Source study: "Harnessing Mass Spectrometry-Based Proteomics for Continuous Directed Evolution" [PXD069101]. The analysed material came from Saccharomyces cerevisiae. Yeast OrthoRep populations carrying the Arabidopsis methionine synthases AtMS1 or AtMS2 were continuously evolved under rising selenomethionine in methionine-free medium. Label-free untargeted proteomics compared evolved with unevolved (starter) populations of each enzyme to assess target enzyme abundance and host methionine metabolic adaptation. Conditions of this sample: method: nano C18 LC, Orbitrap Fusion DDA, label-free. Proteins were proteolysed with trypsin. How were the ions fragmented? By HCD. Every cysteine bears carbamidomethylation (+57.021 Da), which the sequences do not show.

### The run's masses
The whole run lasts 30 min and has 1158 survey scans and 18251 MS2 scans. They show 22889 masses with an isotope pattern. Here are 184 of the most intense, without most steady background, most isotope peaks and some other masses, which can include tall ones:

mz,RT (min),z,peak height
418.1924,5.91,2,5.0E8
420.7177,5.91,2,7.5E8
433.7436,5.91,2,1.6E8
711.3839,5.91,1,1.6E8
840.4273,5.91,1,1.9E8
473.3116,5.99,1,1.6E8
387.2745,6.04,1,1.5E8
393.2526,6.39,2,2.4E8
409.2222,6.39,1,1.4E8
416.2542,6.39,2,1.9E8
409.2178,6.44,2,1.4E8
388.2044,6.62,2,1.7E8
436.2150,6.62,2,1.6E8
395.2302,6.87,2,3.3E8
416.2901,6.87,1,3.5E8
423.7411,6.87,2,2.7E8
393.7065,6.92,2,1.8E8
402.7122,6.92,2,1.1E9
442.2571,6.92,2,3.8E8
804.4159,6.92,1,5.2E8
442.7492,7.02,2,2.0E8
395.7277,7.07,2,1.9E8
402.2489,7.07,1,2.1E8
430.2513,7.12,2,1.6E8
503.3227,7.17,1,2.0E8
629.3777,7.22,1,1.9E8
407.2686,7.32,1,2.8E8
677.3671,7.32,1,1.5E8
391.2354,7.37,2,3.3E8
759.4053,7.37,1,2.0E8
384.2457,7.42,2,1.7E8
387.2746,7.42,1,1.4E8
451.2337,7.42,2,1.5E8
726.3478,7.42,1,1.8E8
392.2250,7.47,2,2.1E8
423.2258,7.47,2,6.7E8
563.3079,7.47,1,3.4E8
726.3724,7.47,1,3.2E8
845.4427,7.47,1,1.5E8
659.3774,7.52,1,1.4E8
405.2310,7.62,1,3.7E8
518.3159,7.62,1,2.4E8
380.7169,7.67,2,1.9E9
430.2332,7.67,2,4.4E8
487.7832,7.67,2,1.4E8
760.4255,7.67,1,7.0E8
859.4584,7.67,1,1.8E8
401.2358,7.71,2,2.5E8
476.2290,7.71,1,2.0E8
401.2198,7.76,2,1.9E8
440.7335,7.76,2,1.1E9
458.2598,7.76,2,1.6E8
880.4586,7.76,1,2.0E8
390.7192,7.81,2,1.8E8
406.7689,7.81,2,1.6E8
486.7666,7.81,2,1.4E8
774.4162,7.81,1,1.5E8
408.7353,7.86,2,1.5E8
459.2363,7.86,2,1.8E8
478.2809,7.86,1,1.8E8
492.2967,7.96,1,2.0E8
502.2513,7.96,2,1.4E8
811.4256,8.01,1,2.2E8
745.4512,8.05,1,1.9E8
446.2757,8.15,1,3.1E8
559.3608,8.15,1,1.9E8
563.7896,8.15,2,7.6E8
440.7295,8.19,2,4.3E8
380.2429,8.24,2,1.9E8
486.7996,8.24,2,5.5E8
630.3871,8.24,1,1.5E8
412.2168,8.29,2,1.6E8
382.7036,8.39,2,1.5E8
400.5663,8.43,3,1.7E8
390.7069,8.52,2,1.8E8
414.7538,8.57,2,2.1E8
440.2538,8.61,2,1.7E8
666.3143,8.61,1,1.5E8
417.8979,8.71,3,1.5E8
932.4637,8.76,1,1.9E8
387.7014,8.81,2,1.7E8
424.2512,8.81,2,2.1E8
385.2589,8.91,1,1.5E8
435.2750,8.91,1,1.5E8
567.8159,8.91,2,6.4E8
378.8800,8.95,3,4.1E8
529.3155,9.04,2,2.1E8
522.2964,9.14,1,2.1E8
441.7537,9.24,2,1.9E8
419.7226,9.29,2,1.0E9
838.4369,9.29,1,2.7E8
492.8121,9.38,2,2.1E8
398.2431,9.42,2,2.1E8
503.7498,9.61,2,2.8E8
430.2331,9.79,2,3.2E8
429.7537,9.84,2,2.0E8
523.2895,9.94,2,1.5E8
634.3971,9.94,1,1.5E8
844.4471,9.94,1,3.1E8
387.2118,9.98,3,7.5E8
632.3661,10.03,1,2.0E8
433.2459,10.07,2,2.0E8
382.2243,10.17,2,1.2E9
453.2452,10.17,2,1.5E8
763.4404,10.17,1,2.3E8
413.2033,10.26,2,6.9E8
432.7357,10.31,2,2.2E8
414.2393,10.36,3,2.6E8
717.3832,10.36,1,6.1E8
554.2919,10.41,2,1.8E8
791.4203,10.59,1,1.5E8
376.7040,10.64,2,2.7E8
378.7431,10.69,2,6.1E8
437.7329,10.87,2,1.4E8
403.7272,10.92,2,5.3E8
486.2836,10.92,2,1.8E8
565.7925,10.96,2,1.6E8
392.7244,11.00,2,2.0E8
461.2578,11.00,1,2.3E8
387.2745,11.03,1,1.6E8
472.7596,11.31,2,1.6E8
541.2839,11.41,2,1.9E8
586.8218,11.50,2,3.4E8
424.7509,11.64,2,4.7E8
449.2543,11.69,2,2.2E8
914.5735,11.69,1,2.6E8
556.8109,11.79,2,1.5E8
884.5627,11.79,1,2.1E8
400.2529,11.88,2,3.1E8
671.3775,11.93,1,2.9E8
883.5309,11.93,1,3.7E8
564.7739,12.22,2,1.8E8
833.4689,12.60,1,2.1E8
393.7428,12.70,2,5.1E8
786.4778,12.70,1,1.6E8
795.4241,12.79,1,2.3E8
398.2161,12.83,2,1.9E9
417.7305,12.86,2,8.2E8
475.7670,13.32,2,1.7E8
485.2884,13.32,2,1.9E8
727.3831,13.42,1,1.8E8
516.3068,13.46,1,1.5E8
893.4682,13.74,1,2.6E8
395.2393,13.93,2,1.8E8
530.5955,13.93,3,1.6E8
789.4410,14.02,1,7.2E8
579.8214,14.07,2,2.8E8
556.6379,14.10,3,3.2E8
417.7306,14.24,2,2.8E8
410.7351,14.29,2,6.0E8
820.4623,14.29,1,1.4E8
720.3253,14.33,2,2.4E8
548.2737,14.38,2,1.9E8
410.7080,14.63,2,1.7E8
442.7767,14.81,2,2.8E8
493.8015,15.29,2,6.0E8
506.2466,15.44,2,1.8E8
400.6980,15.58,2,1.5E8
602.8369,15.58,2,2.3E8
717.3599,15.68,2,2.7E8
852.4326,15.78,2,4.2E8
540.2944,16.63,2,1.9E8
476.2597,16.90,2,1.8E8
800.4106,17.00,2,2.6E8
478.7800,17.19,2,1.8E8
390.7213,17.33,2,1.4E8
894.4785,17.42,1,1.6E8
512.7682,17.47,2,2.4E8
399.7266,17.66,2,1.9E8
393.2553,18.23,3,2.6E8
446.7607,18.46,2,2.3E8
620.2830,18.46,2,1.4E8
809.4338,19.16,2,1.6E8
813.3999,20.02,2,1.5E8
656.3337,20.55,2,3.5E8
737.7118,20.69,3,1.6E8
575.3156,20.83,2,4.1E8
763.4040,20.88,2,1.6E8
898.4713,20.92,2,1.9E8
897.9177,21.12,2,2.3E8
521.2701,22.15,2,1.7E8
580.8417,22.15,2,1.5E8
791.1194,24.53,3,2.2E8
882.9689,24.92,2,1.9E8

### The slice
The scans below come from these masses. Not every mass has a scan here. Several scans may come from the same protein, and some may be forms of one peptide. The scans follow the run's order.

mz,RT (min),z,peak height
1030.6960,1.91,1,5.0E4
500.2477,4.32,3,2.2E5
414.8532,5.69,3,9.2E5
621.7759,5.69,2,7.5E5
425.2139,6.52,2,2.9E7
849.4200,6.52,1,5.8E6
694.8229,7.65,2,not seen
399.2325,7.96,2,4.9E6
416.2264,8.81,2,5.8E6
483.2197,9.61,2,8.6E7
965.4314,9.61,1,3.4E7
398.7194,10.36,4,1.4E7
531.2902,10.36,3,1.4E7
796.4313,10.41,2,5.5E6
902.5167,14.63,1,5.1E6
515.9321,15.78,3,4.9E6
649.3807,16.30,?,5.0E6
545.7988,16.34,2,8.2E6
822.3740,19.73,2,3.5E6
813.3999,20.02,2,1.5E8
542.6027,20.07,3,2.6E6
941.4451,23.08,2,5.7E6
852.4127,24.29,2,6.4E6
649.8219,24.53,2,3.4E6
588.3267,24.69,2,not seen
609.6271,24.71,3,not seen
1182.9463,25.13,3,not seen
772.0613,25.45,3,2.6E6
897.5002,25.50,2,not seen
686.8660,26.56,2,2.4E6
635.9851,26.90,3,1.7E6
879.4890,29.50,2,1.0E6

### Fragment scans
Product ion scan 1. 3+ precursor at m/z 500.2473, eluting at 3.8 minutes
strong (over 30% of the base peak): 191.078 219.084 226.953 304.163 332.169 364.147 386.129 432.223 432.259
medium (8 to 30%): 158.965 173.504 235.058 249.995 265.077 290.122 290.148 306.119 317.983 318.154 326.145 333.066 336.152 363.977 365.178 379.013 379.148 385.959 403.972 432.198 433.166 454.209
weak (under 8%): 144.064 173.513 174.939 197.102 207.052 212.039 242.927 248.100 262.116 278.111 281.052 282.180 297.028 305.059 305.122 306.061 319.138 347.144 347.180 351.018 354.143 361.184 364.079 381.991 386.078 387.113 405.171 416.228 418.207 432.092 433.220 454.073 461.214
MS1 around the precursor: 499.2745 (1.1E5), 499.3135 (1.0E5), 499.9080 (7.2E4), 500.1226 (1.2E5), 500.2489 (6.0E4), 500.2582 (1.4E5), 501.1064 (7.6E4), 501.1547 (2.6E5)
Rank 1: no confident match

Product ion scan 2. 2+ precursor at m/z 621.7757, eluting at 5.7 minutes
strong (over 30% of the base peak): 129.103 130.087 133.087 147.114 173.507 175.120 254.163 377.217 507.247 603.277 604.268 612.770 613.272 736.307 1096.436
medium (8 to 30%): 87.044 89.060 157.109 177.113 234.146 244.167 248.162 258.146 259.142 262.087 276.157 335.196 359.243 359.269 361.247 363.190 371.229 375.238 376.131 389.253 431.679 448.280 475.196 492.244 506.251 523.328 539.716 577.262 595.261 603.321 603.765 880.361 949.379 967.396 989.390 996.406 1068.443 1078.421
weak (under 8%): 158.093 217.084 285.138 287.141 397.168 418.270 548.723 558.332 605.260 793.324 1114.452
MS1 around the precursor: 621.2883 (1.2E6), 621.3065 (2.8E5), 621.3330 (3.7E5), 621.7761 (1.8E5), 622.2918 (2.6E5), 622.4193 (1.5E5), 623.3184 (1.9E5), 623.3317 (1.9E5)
Rank 1: RPHDDDGSSEK 99%
Protein: High mobility group protein 1 (HMO1, Q03973)
Annotated peaks:
y(1)	147.114
y(2)	276.157
y(3)	363.190
y(5)	507.247
y(9)	989.390
b(2)	254.163
b(4)	506.251
b(6)	736.307
b(7)	793.324
b(7)^2	397.168
b(8)	880.361
b(9)	967.396
b(10)	1096.436
b(10)^2	548.723
y(1)-H2O	129.103
y(1)-NH3	130.087
y(2)-H2O	258.146
y(6)-H2O	604.268
b(8)-H2O^2	431.679
b(9)-H2O	949.379
b(9)-H2O^2	475.196
b(10)-H2O	1078.421
b(10)-H2O^2	539.716
a(10)	1068.443
prec-H2O^2	612.770
SE internal	217.084
prec-H2O^2 iso1	613.272

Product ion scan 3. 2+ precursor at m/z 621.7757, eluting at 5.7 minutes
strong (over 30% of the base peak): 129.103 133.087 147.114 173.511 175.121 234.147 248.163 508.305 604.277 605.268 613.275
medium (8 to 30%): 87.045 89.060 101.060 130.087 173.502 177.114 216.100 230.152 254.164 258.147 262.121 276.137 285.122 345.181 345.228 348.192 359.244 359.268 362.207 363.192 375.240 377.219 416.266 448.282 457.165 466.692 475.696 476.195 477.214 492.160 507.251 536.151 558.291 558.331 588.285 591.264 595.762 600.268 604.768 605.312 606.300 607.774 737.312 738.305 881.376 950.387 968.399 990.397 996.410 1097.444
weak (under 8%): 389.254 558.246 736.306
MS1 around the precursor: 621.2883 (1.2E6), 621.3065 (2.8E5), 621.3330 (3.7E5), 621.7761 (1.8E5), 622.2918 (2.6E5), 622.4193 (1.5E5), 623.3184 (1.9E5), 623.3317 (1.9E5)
The same precursor as scan 2 and at about the same time. Recurring here: that scan's b(2), b(6), y(1), y(3) and y(5).
Rank 1: RPHDDDGSSEK 90%
Protein: High mobility group protein 1 (HMO1, Q03973)
Annotated peaks:
y(1)	147.114
y(3)	363.192
y(5)	507.251
y(7)	737.312
b(2)	254.164
b(6)	736.306
y(1)-H2O	129.103
y(1)-NH3	130.087
y(2)-H2O	258.147
y(3)-H2O	345.181
b(9)-NH3^2	475.696
b(9)-NH3^2 iso1	476.195

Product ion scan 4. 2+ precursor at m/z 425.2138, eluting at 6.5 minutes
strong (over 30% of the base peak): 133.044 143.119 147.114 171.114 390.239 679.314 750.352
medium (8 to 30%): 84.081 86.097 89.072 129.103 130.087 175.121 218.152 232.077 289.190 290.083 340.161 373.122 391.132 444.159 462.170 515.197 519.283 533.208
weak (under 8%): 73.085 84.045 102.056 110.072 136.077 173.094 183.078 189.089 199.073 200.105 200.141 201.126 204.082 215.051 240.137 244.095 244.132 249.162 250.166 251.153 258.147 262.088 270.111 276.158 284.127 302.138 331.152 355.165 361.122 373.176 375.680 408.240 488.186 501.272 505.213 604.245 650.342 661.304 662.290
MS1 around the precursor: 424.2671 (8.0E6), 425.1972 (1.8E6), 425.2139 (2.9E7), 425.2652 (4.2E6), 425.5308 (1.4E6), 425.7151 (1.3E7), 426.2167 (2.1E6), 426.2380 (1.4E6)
Rank 1: VACETAAK 99%
Protein: S-adenosylmethionine synthase 2 (SAM2, P19358) (or a close relative)
Annotated peaks:
y(1)	147.114
y(2)	218.152
y(3)	289.190
y(4)	390.239
y(5)	519.283
y(6)	679.314
y(6)^2	340.161
y(7)	750.352
y(7)^2	375.680
b(2)	171.114
y(1)-H2O	129.103
y(1)-NH3	130.087
y(2)-H2O	200.141
y(2)-NH3	201.126
y(5)-H2O	501.272
y(6)-H2O	661.304
y(6)-NH3	662.290
y(6)-H2O^2	331.152
a(2)	143.119
TA internal	173.094
AC-CO internal	204.082
AC internal	232.077
TAA internal	244.132
CE-CO internal	262.088
ETA-H2O internal	284.127
CE internal	290.083
ETA internal	302.138
ACE internal	361.122
CET-H2O internal	373.122
ETAA internal	373.176
CET internal	391.132
ACET internal	462.170
E-H2O immonium	84.045
K-NH3 immonium	84.081
E immonium	102.056
C(cam) immonium	133.044

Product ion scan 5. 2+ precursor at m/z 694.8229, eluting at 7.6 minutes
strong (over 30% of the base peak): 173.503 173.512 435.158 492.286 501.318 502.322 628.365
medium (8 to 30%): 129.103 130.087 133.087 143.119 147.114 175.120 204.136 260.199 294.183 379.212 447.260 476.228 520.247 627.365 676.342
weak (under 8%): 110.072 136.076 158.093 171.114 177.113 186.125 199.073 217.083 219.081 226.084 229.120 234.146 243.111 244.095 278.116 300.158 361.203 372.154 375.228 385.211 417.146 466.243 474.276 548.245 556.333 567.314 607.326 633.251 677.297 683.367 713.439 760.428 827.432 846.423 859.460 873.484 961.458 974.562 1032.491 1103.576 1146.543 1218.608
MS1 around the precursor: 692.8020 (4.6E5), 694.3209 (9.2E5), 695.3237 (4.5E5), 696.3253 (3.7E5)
Rank 1: NQNADYGHNISR 90%
Protein: Adenylate cyclase (CYR1, P08678)
Annotated peaks:
y(1)	175.120
y(3)	375.228
y(6)	683.367
y(7)	846.423
y(8)	961.458
y(9)	1032.491
y(10)	1146.543
b(2)	243.111
y(1)-NH3	158.093
b(2)-NH3	226.084
H immonium	110.072
Y immonium	136.076

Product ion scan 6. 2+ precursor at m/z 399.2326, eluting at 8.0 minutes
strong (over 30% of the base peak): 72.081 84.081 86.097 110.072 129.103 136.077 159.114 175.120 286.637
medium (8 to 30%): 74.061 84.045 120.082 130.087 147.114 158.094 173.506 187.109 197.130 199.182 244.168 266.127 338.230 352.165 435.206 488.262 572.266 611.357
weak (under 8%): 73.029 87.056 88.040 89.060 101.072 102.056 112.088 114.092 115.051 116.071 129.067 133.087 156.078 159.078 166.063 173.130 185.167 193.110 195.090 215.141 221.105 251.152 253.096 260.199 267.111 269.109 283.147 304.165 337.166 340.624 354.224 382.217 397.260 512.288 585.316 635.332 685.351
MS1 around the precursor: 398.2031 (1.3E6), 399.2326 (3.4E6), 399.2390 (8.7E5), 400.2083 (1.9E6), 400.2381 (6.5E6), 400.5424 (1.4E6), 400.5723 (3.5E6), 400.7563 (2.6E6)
Rank 1: SVVDHIK 95%
Protein: Family of serine hydrolases 1 (FSH1, P38777)
Annotated peaks:
y(1)	147.114
y(2)	260.199
y(3)	397.260
y(4)	512.288
y(5)	611.357
b(2)	187.109
y(1)-H2O	129.103
y(1)-NH3	130.087
a(2)	159.114
VDH internal	352.165
V immonium	72.081
K-NH3 immonium	84.081
L/I immonium	86.097
D immonium	88.040
H immonium	110.072

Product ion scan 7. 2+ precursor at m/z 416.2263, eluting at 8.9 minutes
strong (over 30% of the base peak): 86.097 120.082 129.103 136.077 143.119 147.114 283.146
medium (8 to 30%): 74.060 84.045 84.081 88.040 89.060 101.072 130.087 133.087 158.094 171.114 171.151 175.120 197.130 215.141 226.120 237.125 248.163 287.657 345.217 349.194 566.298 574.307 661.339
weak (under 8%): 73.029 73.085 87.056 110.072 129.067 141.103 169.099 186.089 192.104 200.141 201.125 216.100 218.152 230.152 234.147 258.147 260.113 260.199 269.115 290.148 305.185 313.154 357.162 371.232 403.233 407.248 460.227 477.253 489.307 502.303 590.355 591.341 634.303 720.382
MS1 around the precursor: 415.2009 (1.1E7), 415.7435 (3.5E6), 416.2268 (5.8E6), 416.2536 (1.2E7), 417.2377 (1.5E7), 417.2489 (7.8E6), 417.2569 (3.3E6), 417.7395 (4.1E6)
Rank 1: GLSPQMAK 99%
Protein: Succinate--CoA ligase [ADP-forming] subunit beta, mitochondrial (LSC2, P53312)
Annotated peaks:
y(1)	147.114
y(2)	218.152
y(3)	349.194
y(4)	477.253
y(5)	574.307
y(5)^2	287.657
y(6)	661.339
b(2)	171.114
b(3)	258.147
y(1)-H2O	129.103
y(1)-NH3	130.087
y(2)-H2O	200.141
y(2)-NH3	201.125
y(4)-NH3	460.227
a(2)	143.119
a(3)	230.152
SPQ internal	313.154
PQM internal	357.162
Q-NH3 immonium	84.045
K-NH3 immonium	84.081
L/I immonium	86.097
Q immonium	101.072

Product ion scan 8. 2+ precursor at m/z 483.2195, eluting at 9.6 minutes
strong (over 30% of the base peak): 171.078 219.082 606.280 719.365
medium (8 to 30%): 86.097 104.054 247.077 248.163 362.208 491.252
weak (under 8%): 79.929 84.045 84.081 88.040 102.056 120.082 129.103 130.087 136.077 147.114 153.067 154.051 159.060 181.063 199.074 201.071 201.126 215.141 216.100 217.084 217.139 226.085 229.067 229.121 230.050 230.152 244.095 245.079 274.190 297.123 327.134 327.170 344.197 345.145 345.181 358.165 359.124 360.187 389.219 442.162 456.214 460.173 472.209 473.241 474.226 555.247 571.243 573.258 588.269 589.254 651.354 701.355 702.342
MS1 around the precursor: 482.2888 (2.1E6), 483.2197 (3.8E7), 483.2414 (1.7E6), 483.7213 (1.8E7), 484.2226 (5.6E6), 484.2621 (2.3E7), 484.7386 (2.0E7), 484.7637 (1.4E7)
Rank 1: DMLDENTK 99%
Protein: S-adenosylmethionine synthase 2 (SAM2, P19358) (or a close relative)
Annotated peaks:
y(1)	147.114
y(2)	248.163
y(3)	362.208
y(4)	491.252
y(5)	606.280
y(6)	719.365
y(6)^2	360.187
b(2)	247.077
y(1)-H2O	129.103
y(1)-NH3	130.087
y(2)-H2O	230.152
y(3)-H2O	344.197
y(3)-NH3	345.181
y(4)-H2O	473.241
y(4)-NH3	474.226
y(5)-H2O	588.269
y(5)-NH3	589.254
y(6)-H2O	701.355
y(6)-NH3	702.342
b(2)-H2O	229.067
a(1)	88.040
a(2)	219.082
LD-CO internal	201.126
NT internal	216.100
DE-CO internal	217.084
EN-H2O internal	226.085
LD internal	229.121
EN internal	244.095
DE internal	245.079
ENT-H2O internal	327.134
ENT internal	345.145
LDE internal	358.165
DEN internal	359.124
DENT internal	460.173
LDEN internal	472.209
E-H2O immonium	84.045
K-NH3 immonium	84.081
L/I immonium	86.097
E immonium	102.056
M immonium	104.054

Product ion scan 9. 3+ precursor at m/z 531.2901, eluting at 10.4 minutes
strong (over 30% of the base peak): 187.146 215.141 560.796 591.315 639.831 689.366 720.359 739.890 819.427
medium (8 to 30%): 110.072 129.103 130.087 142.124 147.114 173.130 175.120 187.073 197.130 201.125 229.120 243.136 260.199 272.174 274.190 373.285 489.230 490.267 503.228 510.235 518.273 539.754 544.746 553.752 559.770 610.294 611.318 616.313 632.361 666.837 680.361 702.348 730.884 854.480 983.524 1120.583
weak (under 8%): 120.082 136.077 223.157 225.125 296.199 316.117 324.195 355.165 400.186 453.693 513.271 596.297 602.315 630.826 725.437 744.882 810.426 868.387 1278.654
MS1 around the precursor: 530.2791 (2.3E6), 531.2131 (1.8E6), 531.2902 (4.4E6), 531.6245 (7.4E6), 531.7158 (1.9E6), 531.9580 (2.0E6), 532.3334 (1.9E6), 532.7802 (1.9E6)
Rank 1: ITVGTHEENTHLIK 99%
Protein: Histidinol-phosphate aminotransferase (HIS5, P07172)
Annotated peaks:
y(1)	147.114
y(2)	260.199
y(3)	373.285
y(3)^2	187.146
y(6)	725.437
y(7)	854.480
y(8)	983.524
y(9)	1120.583
y(9)^2	560.796
y(10)^2	611.318
y(11)	1278.654
y(11)^2	639.831
y(12)^2	689.366
y(13)^2	739.890
b(2)	215.141
b(11)^2	610.294
b(12)^2	666.837
y(1)-H2O	129.103
y(1)-NH3	130.087
y(10)-H2O^2	602.315
y(11)-H2O^2	630.826
y(12)-H2O^2	680.361
y(13)-H2O^2	730.884
b(2)-H2O	197.130
b(3)-H2O	296.199
TV-CO internal	173.130
TV internal	201.125
H immonium	110.072

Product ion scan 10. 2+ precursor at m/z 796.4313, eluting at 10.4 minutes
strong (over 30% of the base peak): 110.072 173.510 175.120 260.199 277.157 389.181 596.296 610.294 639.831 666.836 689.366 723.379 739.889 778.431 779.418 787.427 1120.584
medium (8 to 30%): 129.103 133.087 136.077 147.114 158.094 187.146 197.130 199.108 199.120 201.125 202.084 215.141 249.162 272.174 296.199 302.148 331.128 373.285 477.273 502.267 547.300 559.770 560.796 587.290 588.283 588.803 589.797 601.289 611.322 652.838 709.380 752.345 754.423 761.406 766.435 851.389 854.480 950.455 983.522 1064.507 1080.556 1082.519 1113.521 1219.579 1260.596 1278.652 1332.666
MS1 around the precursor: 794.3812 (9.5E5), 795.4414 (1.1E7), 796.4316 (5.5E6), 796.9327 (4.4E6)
The same neutral mass as scan 9, at another charge and at about the same time. Recurring here: that scan's y(8), y(9), y(9)^2, y(10)^2, y(11), y(11)^2, y(12)^2 and y(13)^2.
Rank 1: ITVGTHEENTHLIK 99%
Protein: Histidinol-phosphate aminotransferase (HIS5, P07172)
Annotated peaks:
y(1)	147.114
y(2)	260.199
y(3)	373.285
y(7)	854.480
y(8)	983.522
y(9)	1120.584
y(9)^2	560.796
y(10)^2	611.322
y(11)	1278.652
y(11)^2	639.831
y(12)^2	689.366
y(13)^2	739.889
b(2)	215.141
b(10)	1082.519
b(11)	1219.579
b(11)^2	610.294
b(12)	1332.666
b(12)^2	666.836
b(13)^2	723.379
y(1)-H2O	129.103
b(2)-H2O	197.130
b(3)-H2O	296.199
b(10)-H2O	1064.507
b(11)-H2O^2	601.289
a(2)	187.146
prec-H2O^2	787.427
TV internal	201.125
H immonium	110.072

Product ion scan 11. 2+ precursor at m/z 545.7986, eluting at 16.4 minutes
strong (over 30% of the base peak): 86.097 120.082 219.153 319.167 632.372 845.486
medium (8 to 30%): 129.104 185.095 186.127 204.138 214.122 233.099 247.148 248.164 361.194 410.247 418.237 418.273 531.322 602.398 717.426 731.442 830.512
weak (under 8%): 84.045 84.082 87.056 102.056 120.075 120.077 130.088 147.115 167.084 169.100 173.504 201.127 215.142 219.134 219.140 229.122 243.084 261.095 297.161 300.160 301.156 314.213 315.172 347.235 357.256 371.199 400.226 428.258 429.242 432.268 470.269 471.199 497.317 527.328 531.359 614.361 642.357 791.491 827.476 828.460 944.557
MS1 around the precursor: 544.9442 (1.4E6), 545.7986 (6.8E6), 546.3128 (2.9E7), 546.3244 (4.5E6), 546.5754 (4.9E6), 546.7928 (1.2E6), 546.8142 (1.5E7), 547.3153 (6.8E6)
Rank 1: EMIDAIAVTK 99%
Protein: Large ribosomal subunit protein uL3 (RPL3, P14126)
Annotated peaks:
y(1)	147.115
y(2)	248.164
y(3)	347.235
y(4)	418.273
y(5)	531.359
y(6)	602.398
y(7)	717.426
y(8)	830.512
b(2)	261.095
y(1)-H2O	129.104
y(1)-NH3	130.088
b(2)-H2O	243.084
b(4)-H2O	471.199
a(1)	102.056
a(2)	233.099
E-H2O immonium	84.045
K-NH3 immonium	84.082
L/I immonium	86.097

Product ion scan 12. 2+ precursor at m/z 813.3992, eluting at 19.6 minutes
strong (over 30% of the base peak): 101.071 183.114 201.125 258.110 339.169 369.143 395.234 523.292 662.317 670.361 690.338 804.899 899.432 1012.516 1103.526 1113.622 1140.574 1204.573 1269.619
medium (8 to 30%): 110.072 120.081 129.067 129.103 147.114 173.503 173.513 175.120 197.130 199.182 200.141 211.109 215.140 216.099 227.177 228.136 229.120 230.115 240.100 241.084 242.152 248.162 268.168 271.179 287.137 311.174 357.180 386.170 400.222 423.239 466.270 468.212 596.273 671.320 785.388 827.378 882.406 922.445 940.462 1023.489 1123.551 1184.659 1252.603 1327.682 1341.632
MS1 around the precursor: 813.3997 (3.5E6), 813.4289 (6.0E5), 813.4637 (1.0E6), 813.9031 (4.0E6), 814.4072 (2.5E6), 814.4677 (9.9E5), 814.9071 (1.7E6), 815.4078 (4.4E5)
Rank 1: EVQEQINDFGAFTK 99%
Protein: Nucleolar protein 56 (NOP56, Q12460)
Annotated peaks:
y(1)	147.114
y(2)	248.162
y(3)	395.234
y(4)	466.270
y(5)	523.292
y(6)	670.361
y(7)	785.388
y(8)	899.432
y(9)	1012.516
y(10)	1140.574
y(11)	1269.619
b(2)	229.120
b(3)	357.180
y(1)-H2O	129.103
y(8)-NH3	882.406
y(10)-NH3	1123.551
y(11)-NH3	1252.603
y(12)-H2O^2	690.338
b(2)-H2O	211.109
b(3)-H2O	339.169
b(4)-H2O	468.212
b(5)-H2O	596.273
a(2)	201.125
GA internal	129.067
VQ-CO internal	200.141
VQ internal	228.136
QE-CO internal	230.115
QE-H2O internal	240.100
QI internal	242.152
QE internal	258.110
QEQ internal	386.170
Q immonium	101.071
F immonium	120.081
Probably mixed in: ATIHTYLATSDMFR, charge 2, m/z 813.91; its peaks: y(1) 175.120, b(4) 423.239, y(7) 827.378, y(8) 940.462, y(9) 1103.526, y(10) 1204.573, y(11) 1341.632

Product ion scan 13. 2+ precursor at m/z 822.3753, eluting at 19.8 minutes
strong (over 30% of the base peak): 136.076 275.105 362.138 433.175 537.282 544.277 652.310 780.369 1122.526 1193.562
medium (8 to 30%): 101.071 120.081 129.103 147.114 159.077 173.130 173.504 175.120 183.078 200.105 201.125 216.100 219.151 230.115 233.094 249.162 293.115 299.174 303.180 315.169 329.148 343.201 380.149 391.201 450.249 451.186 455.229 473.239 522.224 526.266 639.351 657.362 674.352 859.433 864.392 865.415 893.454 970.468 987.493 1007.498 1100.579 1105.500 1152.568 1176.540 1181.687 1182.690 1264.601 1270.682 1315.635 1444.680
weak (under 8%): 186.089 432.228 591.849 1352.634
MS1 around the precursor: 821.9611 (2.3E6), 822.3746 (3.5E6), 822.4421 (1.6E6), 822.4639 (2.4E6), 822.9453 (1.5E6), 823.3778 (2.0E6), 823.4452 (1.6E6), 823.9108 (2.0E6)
Rank 1: [Acetyl]-SYSAADNLQDSFQR 99%
Protein: D-3-phosphoglycerate dehydrogenase 2 (SER33, P40510)
Annotated peaks:
y(1)	175.120
y(2)	303.180
y(3)	450.249
y(4)	537.282
y(5)	652.310
y(6)	780.369
y(7)	893.454
y(8)	1007.498
y(9)	1122.526
y(10)	1193.562
y(11)	1264.601
b(2)	293.115
b(3)	380.149
b(4)	451.186
b(5)	522.224
y(9)-NH3	1105.500
y(10)-NH3	1176.540
b(2)-H2O	275.105
b(3)-H2O	362.138
b(4)-H2O	433.175
SA internal	159.077
SAA internal	230.115
Q immonium	101.071
F immonium	120.081
Y immonium	136.076

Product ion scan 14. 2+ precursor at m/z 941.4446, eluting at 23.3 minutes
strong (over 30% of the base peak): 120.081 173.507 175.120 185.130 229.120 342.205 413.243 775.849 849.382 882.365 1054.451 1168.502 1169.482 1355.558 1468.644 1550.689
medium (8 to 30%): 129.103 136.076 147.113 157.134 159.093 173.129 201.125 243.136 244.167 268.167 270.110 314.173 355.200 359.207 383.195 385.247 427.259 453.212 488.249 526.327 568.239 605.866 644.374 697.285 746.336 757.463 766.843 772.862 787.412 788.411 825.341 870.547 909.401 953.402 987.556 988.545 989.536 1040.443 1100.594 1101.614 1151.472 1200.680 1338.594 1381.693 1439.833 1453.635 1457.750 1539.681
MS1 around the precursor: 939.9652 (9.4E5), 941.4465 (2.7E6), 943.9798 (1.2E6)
Rank 1: LAFPDGIQMYEEEPSR 99%
Protein: Kynurenine formamidase (BNA7, Q04066)
Annotated peaks:
y(1)	175.120
y(3)	359.207
y(4)	488.249
y(6)	746.336
y(7)	909.401
y(8)	1040.443
y(9)	1168.502
y(12)	1453.635
y(13)	1550.689
y(13)^2	775.849
y(14)^2	849.382
b(2)	185.130
y(9)-NH3	1151.472
y(13)-H2O^2	766.843
a(2)	157.134
PDG internal	270.110
PDGI internal	383.195
F immonium	120.081
Y immonium	136.076
Probably mixed in: VELALWDTAGQEDYDR, charge 2, m/z 940.94; its peaks: b(2) 229.120, b(3) 342.205, b(4) 413.243, y(3) 453.212, b(5) 526.327, y(4) 568.239, y(5) 697.285, y(6) 825.341, y(7) 882.365, y(8) 953.402, y(9) 1054.451, y(10) 1169.482, y(11) 1355.558, y(12) 1468.644, y(13) 1539.681

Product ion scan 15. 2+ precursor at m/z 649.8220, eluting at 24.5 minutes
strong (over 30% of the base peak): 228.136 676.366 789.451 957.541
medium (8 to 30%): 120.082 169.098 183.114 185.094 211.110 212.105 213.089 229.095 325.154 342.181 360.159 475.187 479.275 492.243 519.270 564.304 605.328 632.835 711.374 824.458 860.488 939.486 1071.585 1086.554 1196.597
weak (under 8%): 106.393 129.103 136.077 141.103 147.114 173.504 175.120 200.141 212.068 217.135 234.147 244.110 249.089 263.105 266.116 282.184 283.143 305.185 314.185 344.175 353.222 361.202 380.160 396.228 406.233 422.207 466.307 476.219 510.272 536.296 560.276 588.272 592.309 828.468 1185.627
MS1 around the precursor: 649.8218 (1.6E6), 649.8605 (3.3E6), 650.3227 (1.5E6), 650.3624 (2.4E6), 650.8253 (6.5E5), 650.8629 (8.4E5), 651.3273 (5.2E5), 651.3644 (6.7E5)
Rank 1: DPFDIFASTASK 99%
Protein: Eukaryotic translation initiation factor 3 subunit A (RPG1, P38249)
Annotated peaks:
y(1)	147.114
y(2)	234.147
y(3)	305.185
y(4)	406.233
y(6)	564.304
y(7)	711.374
y(8)	824.458
y(9)	939.486
y(10)	1086.554
y(11)^2	592.309
b(2)	213.089
b(3)	360.159
b(4)	475.187
b(5)	588.272
y(1)-H2O	129.103
a(2)	185.094
a(5)	560.276
F immonium	120.082

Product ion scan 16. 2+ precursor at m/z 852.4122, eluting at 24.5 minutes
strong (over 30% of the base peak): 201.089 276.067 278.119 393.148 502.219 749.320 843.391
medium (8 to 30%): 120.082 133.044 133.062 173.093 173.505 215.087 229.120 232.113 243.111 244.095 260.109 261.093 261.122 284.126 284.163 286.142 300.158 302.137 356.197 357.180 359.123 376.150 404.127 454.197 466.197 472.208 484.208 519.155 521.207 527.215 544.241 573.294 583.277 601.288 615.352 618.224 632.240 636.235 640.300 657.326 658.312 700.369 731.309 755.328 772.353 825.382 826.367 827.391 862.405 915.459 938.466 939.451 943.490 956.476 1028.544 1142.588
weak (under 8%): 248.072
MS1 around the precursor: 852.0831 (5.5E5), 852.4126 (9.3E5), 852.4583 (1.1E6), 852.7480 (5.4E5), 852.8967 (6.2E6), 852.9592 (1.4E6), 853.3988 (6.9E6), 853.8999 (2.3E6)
Rank 1: unidentified

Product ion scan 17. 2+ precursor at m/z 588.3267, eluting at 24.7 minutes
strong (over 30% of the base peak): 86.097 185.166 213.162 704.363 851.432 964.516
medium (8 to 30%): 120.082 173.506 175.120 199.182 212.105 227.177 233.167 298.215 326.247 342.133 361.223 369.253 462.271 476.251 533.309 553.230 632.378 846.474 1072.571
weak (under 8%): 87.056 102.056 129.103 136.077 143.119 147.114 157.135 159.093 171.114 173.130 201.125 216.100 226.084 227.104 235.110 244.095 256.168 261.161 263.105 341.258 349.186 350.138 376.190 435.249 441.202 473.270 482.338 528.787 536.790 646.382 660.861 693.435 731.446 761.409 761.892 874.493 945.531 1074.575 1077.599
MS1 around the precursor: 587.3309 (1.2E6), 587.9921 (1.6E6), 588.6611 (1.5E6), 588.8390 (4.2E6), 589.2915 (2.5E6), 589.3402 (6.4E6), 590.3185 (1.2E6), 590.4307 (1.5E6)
Rank 1: not identified

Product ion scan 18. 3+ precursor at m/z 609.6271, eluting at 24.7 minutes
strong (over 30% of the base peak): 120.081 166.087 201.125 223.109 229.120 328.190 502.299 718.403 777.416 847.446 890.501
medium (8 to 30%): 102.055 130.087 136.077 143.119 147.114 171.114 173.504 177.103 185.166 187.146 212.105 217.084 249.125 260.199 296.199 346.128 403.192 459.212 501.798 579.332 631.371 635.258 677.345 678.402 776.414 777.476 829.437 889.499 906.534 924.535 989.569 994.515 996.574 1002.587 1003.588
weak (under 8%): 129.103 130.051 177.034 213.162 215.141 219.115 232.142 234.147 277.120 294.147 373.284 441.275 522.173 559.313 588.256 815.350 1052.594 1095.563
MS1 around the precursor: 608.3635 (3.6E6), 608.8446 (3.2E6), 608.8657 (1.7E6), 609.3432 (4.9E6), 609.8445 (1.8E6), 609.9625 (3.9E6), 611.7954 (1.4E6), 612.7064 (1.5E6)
Rank 1: no confident match

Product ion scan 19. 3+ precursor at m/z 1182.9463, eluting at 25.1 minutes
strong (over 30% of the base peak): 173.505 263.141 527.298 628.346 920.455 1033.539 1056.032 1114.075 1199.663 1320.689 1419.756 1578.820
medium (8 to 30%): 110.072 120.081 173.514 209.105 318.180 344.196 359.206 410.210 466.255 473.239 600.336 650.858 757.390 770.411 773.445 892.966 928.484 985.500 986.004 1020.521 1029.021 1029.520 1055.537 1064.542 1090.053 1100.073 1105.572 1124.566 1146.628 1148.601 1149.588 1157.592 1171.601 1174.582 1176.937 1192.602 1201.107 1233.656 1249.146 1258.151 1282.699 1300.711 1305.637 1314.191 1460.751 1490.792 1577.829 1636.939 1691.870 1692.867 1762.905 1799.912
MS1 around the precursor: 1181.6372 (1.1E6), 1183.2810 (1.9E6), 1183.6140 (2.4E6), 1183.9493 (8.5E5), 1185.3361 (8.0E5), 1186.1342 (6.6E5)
Rank 1: HATRPPLPTLDTPSWNANSAVSSIIYETPAPSR 99%
Protein: Acetolactate synthase small subunit, mitochondrial (ILV6, P25605)
Annotated peaks:
y(3)	359.206
y(5)	527.298
y(6)	628.346
y(7)	757.390
y(8)	920.455
y(9)	1033.539
y(10)	1146.628
y(11)	1233.656
y(12)	1320.689
y(13)	1419.756
y(14)	1490.792
y(15)	1577.829
y(16)	1691.870
y(17)	1762.905
y(22)^2	1174.582
b(2)	209.105
b(4)	466.255
b(7)	773.445
b(11)	1199.663
b(11)^2	600.336
b(12)	1300.711
b(12)^2	650.858
b(16)^2	892.966
b(17)^2	928.484
b(18)^2	985.500
b(19)^2	1029.021
b(20)^2	1064.542
b(21)^2	1114.075
b(22)^2	1157.592
b(23)^2	1201.107
b(25)^2	1314.191
b(12)-H2O	1282.699
b(20)-H2O^2	1055.537
b(20)-NH3^2	1056.032
b(23)-NH3^2	1192.602
b(24)-NH3^2	1249.146
prec-H2O^3	1176.937
H immonium	110.072
b(18)^2 iso1	986.004
b(19)^2 iso1	1029.520
y(15) iso1	1578.820
y(16) iso1	1692.867

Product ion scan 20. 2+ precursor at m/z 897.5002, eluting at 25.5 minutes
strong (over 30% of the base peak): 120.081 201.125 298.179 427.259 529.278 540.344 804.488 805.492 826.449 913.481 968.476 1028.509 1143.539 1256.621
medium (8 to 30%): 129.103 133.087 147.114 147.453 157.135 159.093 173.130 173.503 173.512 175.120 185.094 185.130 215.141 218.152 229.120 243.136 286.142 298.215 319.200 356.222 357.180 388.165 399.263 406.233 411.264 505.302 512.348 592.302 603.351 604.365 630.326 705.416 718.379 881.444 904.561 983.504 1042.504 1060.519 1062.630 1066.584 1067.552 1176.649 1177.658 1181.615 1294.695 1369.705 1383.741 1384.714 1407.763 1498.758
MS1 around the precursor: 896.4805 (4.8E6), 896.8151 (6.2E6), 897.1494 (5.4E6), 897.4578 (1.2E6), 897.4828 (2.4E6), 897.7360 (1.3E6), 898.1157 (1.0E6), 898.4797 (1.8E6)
Rank 1: SPIHLAGLSDVPEIFAK 45%; alternatively AVLAELM[Oxidation]GRRAGVSYGK 10%
The fragments do not clearly separate these candidates.
Protein: Alcohol dehydrogenase 5 (ADH5, P38113), if the peptide is right
Annotated peaks, taking the likeliest candidate:
y(1)	147.114
y(2)	218.152
b(2)	185.094
b(3)	298.179
y(1)-H2O	129.103
y(2)-NH3	201.125
F immonium	120.081

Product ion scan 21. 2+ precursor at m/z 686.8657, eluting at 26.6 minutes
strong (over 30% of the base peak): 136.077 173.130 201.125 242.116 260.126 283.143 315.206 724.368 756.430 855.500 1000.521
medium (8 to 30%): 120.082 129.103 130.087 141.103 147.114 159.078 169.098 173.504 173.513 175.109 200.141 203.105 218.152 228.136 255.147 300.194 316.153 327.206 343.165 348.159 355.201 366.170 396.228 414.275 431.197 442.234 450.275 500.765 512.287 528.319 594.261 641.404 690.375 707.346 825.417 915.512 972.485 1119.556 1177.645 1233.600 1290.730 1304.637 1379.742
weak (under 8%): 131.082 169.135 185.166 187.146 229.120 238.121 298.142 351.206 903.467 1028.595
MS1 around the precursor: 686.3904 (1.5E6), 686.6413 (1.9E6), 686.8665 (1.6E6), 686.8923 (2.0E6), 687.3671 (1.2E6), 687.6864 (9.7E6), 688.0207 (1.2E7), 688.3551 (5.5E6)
Rank 1: SATIPFGEYIFK 90%
Protein: Transaminated amino acid decarboxylase (ARO10, Q06408)
Annotated peaks:
y(1)	147.114
y(7)	903.467
y(8)	1000.521
y(8)^2	500.765
b(2)	159.078
b(3)	260.126
y(1)-H2O	129.103
y(1)-NH3	130.087
b(3)-H2O	242.116
b(4)-H2O	355.201
a(2)	131.082
PFGE internal	431.197
PFGEY internal	594.261
PFGEYI internal	707.346
F immonium	120.082
Y immonium	136.077

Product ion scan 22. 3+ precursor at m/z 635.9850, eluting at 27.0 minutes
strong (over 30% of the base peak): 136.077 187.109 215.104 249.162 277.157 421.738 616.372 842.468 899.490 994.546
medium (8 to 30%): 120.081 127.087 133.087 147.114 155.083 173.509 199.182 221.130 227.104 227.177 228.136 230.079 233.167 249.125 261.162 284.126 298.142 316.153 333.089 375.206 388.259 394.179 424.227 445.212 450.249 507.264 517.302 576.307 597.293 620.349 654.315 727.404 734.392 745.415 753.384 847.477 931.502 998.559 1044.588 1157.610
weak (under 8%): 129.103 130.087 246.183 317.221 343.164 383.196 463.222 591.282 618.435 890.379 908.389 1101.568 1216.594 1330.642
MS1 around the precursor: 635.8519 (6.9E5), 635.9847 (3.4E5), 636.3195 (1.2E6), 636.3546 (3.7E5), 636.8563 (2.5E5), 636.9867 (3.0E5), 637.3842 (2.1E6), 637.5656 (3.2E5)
Rank 1: unassigned

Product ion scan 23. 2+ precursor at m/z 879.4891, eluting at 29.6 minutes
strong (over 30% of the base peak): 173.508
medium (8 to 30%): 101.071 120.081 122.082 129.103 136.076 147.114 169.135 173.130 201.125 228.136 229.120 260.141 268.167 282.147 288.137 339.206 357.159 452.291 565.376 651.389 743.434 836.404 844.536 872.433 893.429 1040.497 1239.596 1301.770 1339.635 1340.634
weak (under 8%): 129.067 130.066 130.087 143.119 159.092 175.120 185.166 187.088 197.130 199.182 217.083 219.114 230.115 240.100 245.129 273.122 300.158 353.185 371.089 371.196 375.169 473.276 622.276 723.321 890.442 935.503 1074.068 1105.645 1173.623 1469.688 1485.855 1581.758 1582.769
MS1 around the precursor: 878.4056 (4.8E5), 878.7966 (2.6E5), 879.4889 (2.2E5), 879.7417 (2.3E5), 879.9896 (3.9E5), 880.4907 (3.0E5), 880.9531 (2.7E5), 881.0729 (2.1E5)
Rank 1: SGQPSPVNFPFLLNLK 90%
Protein: Putative tyrosine-protein phosphatase OCA1 (OCA1, P50946)
Annotated peaks:
y(1)	147.114
y(7)	844.536
y(9)	1105.645
y(11)	1301.770
y(11)^2	651.389
y(13)	1485.855
y(13)^2	743.434
b(3)	273.122
y(1)-H2O	129.103
y(1)-NH3	130.087
a(3)	245.129
Q immonium	101.071
F immonium	120.081

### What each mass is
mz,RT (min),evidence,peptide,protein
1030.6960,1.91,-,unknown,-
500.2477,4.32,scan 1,unknown,-
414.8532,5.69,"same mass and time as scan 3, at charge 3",RPHDDDGSSEK,HMO1
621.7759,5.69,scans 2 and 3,RPHDDDGSSEK,HMO1
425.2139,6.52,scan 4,VACETAAK,SAM2 (or a close relative)
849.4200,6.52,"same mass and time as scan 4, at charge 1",VACETAAK,SAM2 (or a close relative)
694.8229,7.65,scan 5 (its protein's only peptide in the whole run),NQNADYGHNISR,CYR1 (rests on one peptide)
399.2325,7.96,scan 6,SVVDHIK,FSH1
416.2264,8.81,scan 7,GLSPQMAK,LSC2
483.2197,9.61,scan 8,DMLDENTK,SAM2 (or a close relative)
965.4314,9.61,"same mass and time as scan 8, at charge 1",DMLDENTK,SAM2 (or a close relative)
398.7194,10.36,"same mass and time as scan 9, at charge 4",ITVGTHEENTHLIK,HIS5
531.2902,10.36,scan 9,ITVGTHEENTHLIK,HIS5
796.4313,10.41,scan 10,ITVGTHEENTHLIK,HIS5
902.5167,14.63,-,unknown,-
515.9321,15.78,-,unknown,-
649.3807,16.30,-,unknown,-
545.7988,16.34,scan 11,EMIDAIAVTK,RPL3
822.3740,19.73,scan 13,[Acetyl]-SYSAADNLQDSFQR,SER33
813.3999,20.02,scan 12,EVQEQINDFGAFTK,NOP56
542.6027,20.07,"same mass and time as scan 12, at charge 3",EVQEQINDFGAFTK,NOP56
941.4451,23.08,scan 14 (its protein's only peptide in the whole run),LAFPDGIQMYEEEPSR,BNA7 (rests on one peptide)
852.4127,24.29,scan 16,unknown,-
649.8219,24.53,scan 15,DPFDIFASTASK,RPG1
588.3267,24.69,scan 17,unknown,-
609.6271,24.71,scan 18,unknown,-
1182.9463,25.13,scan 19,HATRPPLPTLDTPSWNANSAVSSIIYETPAPSR,ILV6
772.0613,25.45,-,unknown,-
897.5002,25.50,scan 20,SPIHLAGLSDVPEIFAK (only a guess),"ADH5, if the peptide is right"
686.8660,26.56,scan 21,SATIPFGEYIFK,ARO10
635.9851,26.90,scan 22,unknown,-
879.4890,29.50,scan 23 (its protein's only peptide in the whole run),SGQPSPVNFPFLLNLK,OCA1 (rests on one peptide)

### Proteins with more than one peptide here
- Scans 4 and 8: 2 peptides of S-adenosylmethionine synthase 2 (SAM2, P19358). These scans cover residues 43-50 and 223-230 of its 384 residues. Each could also come from a close relative.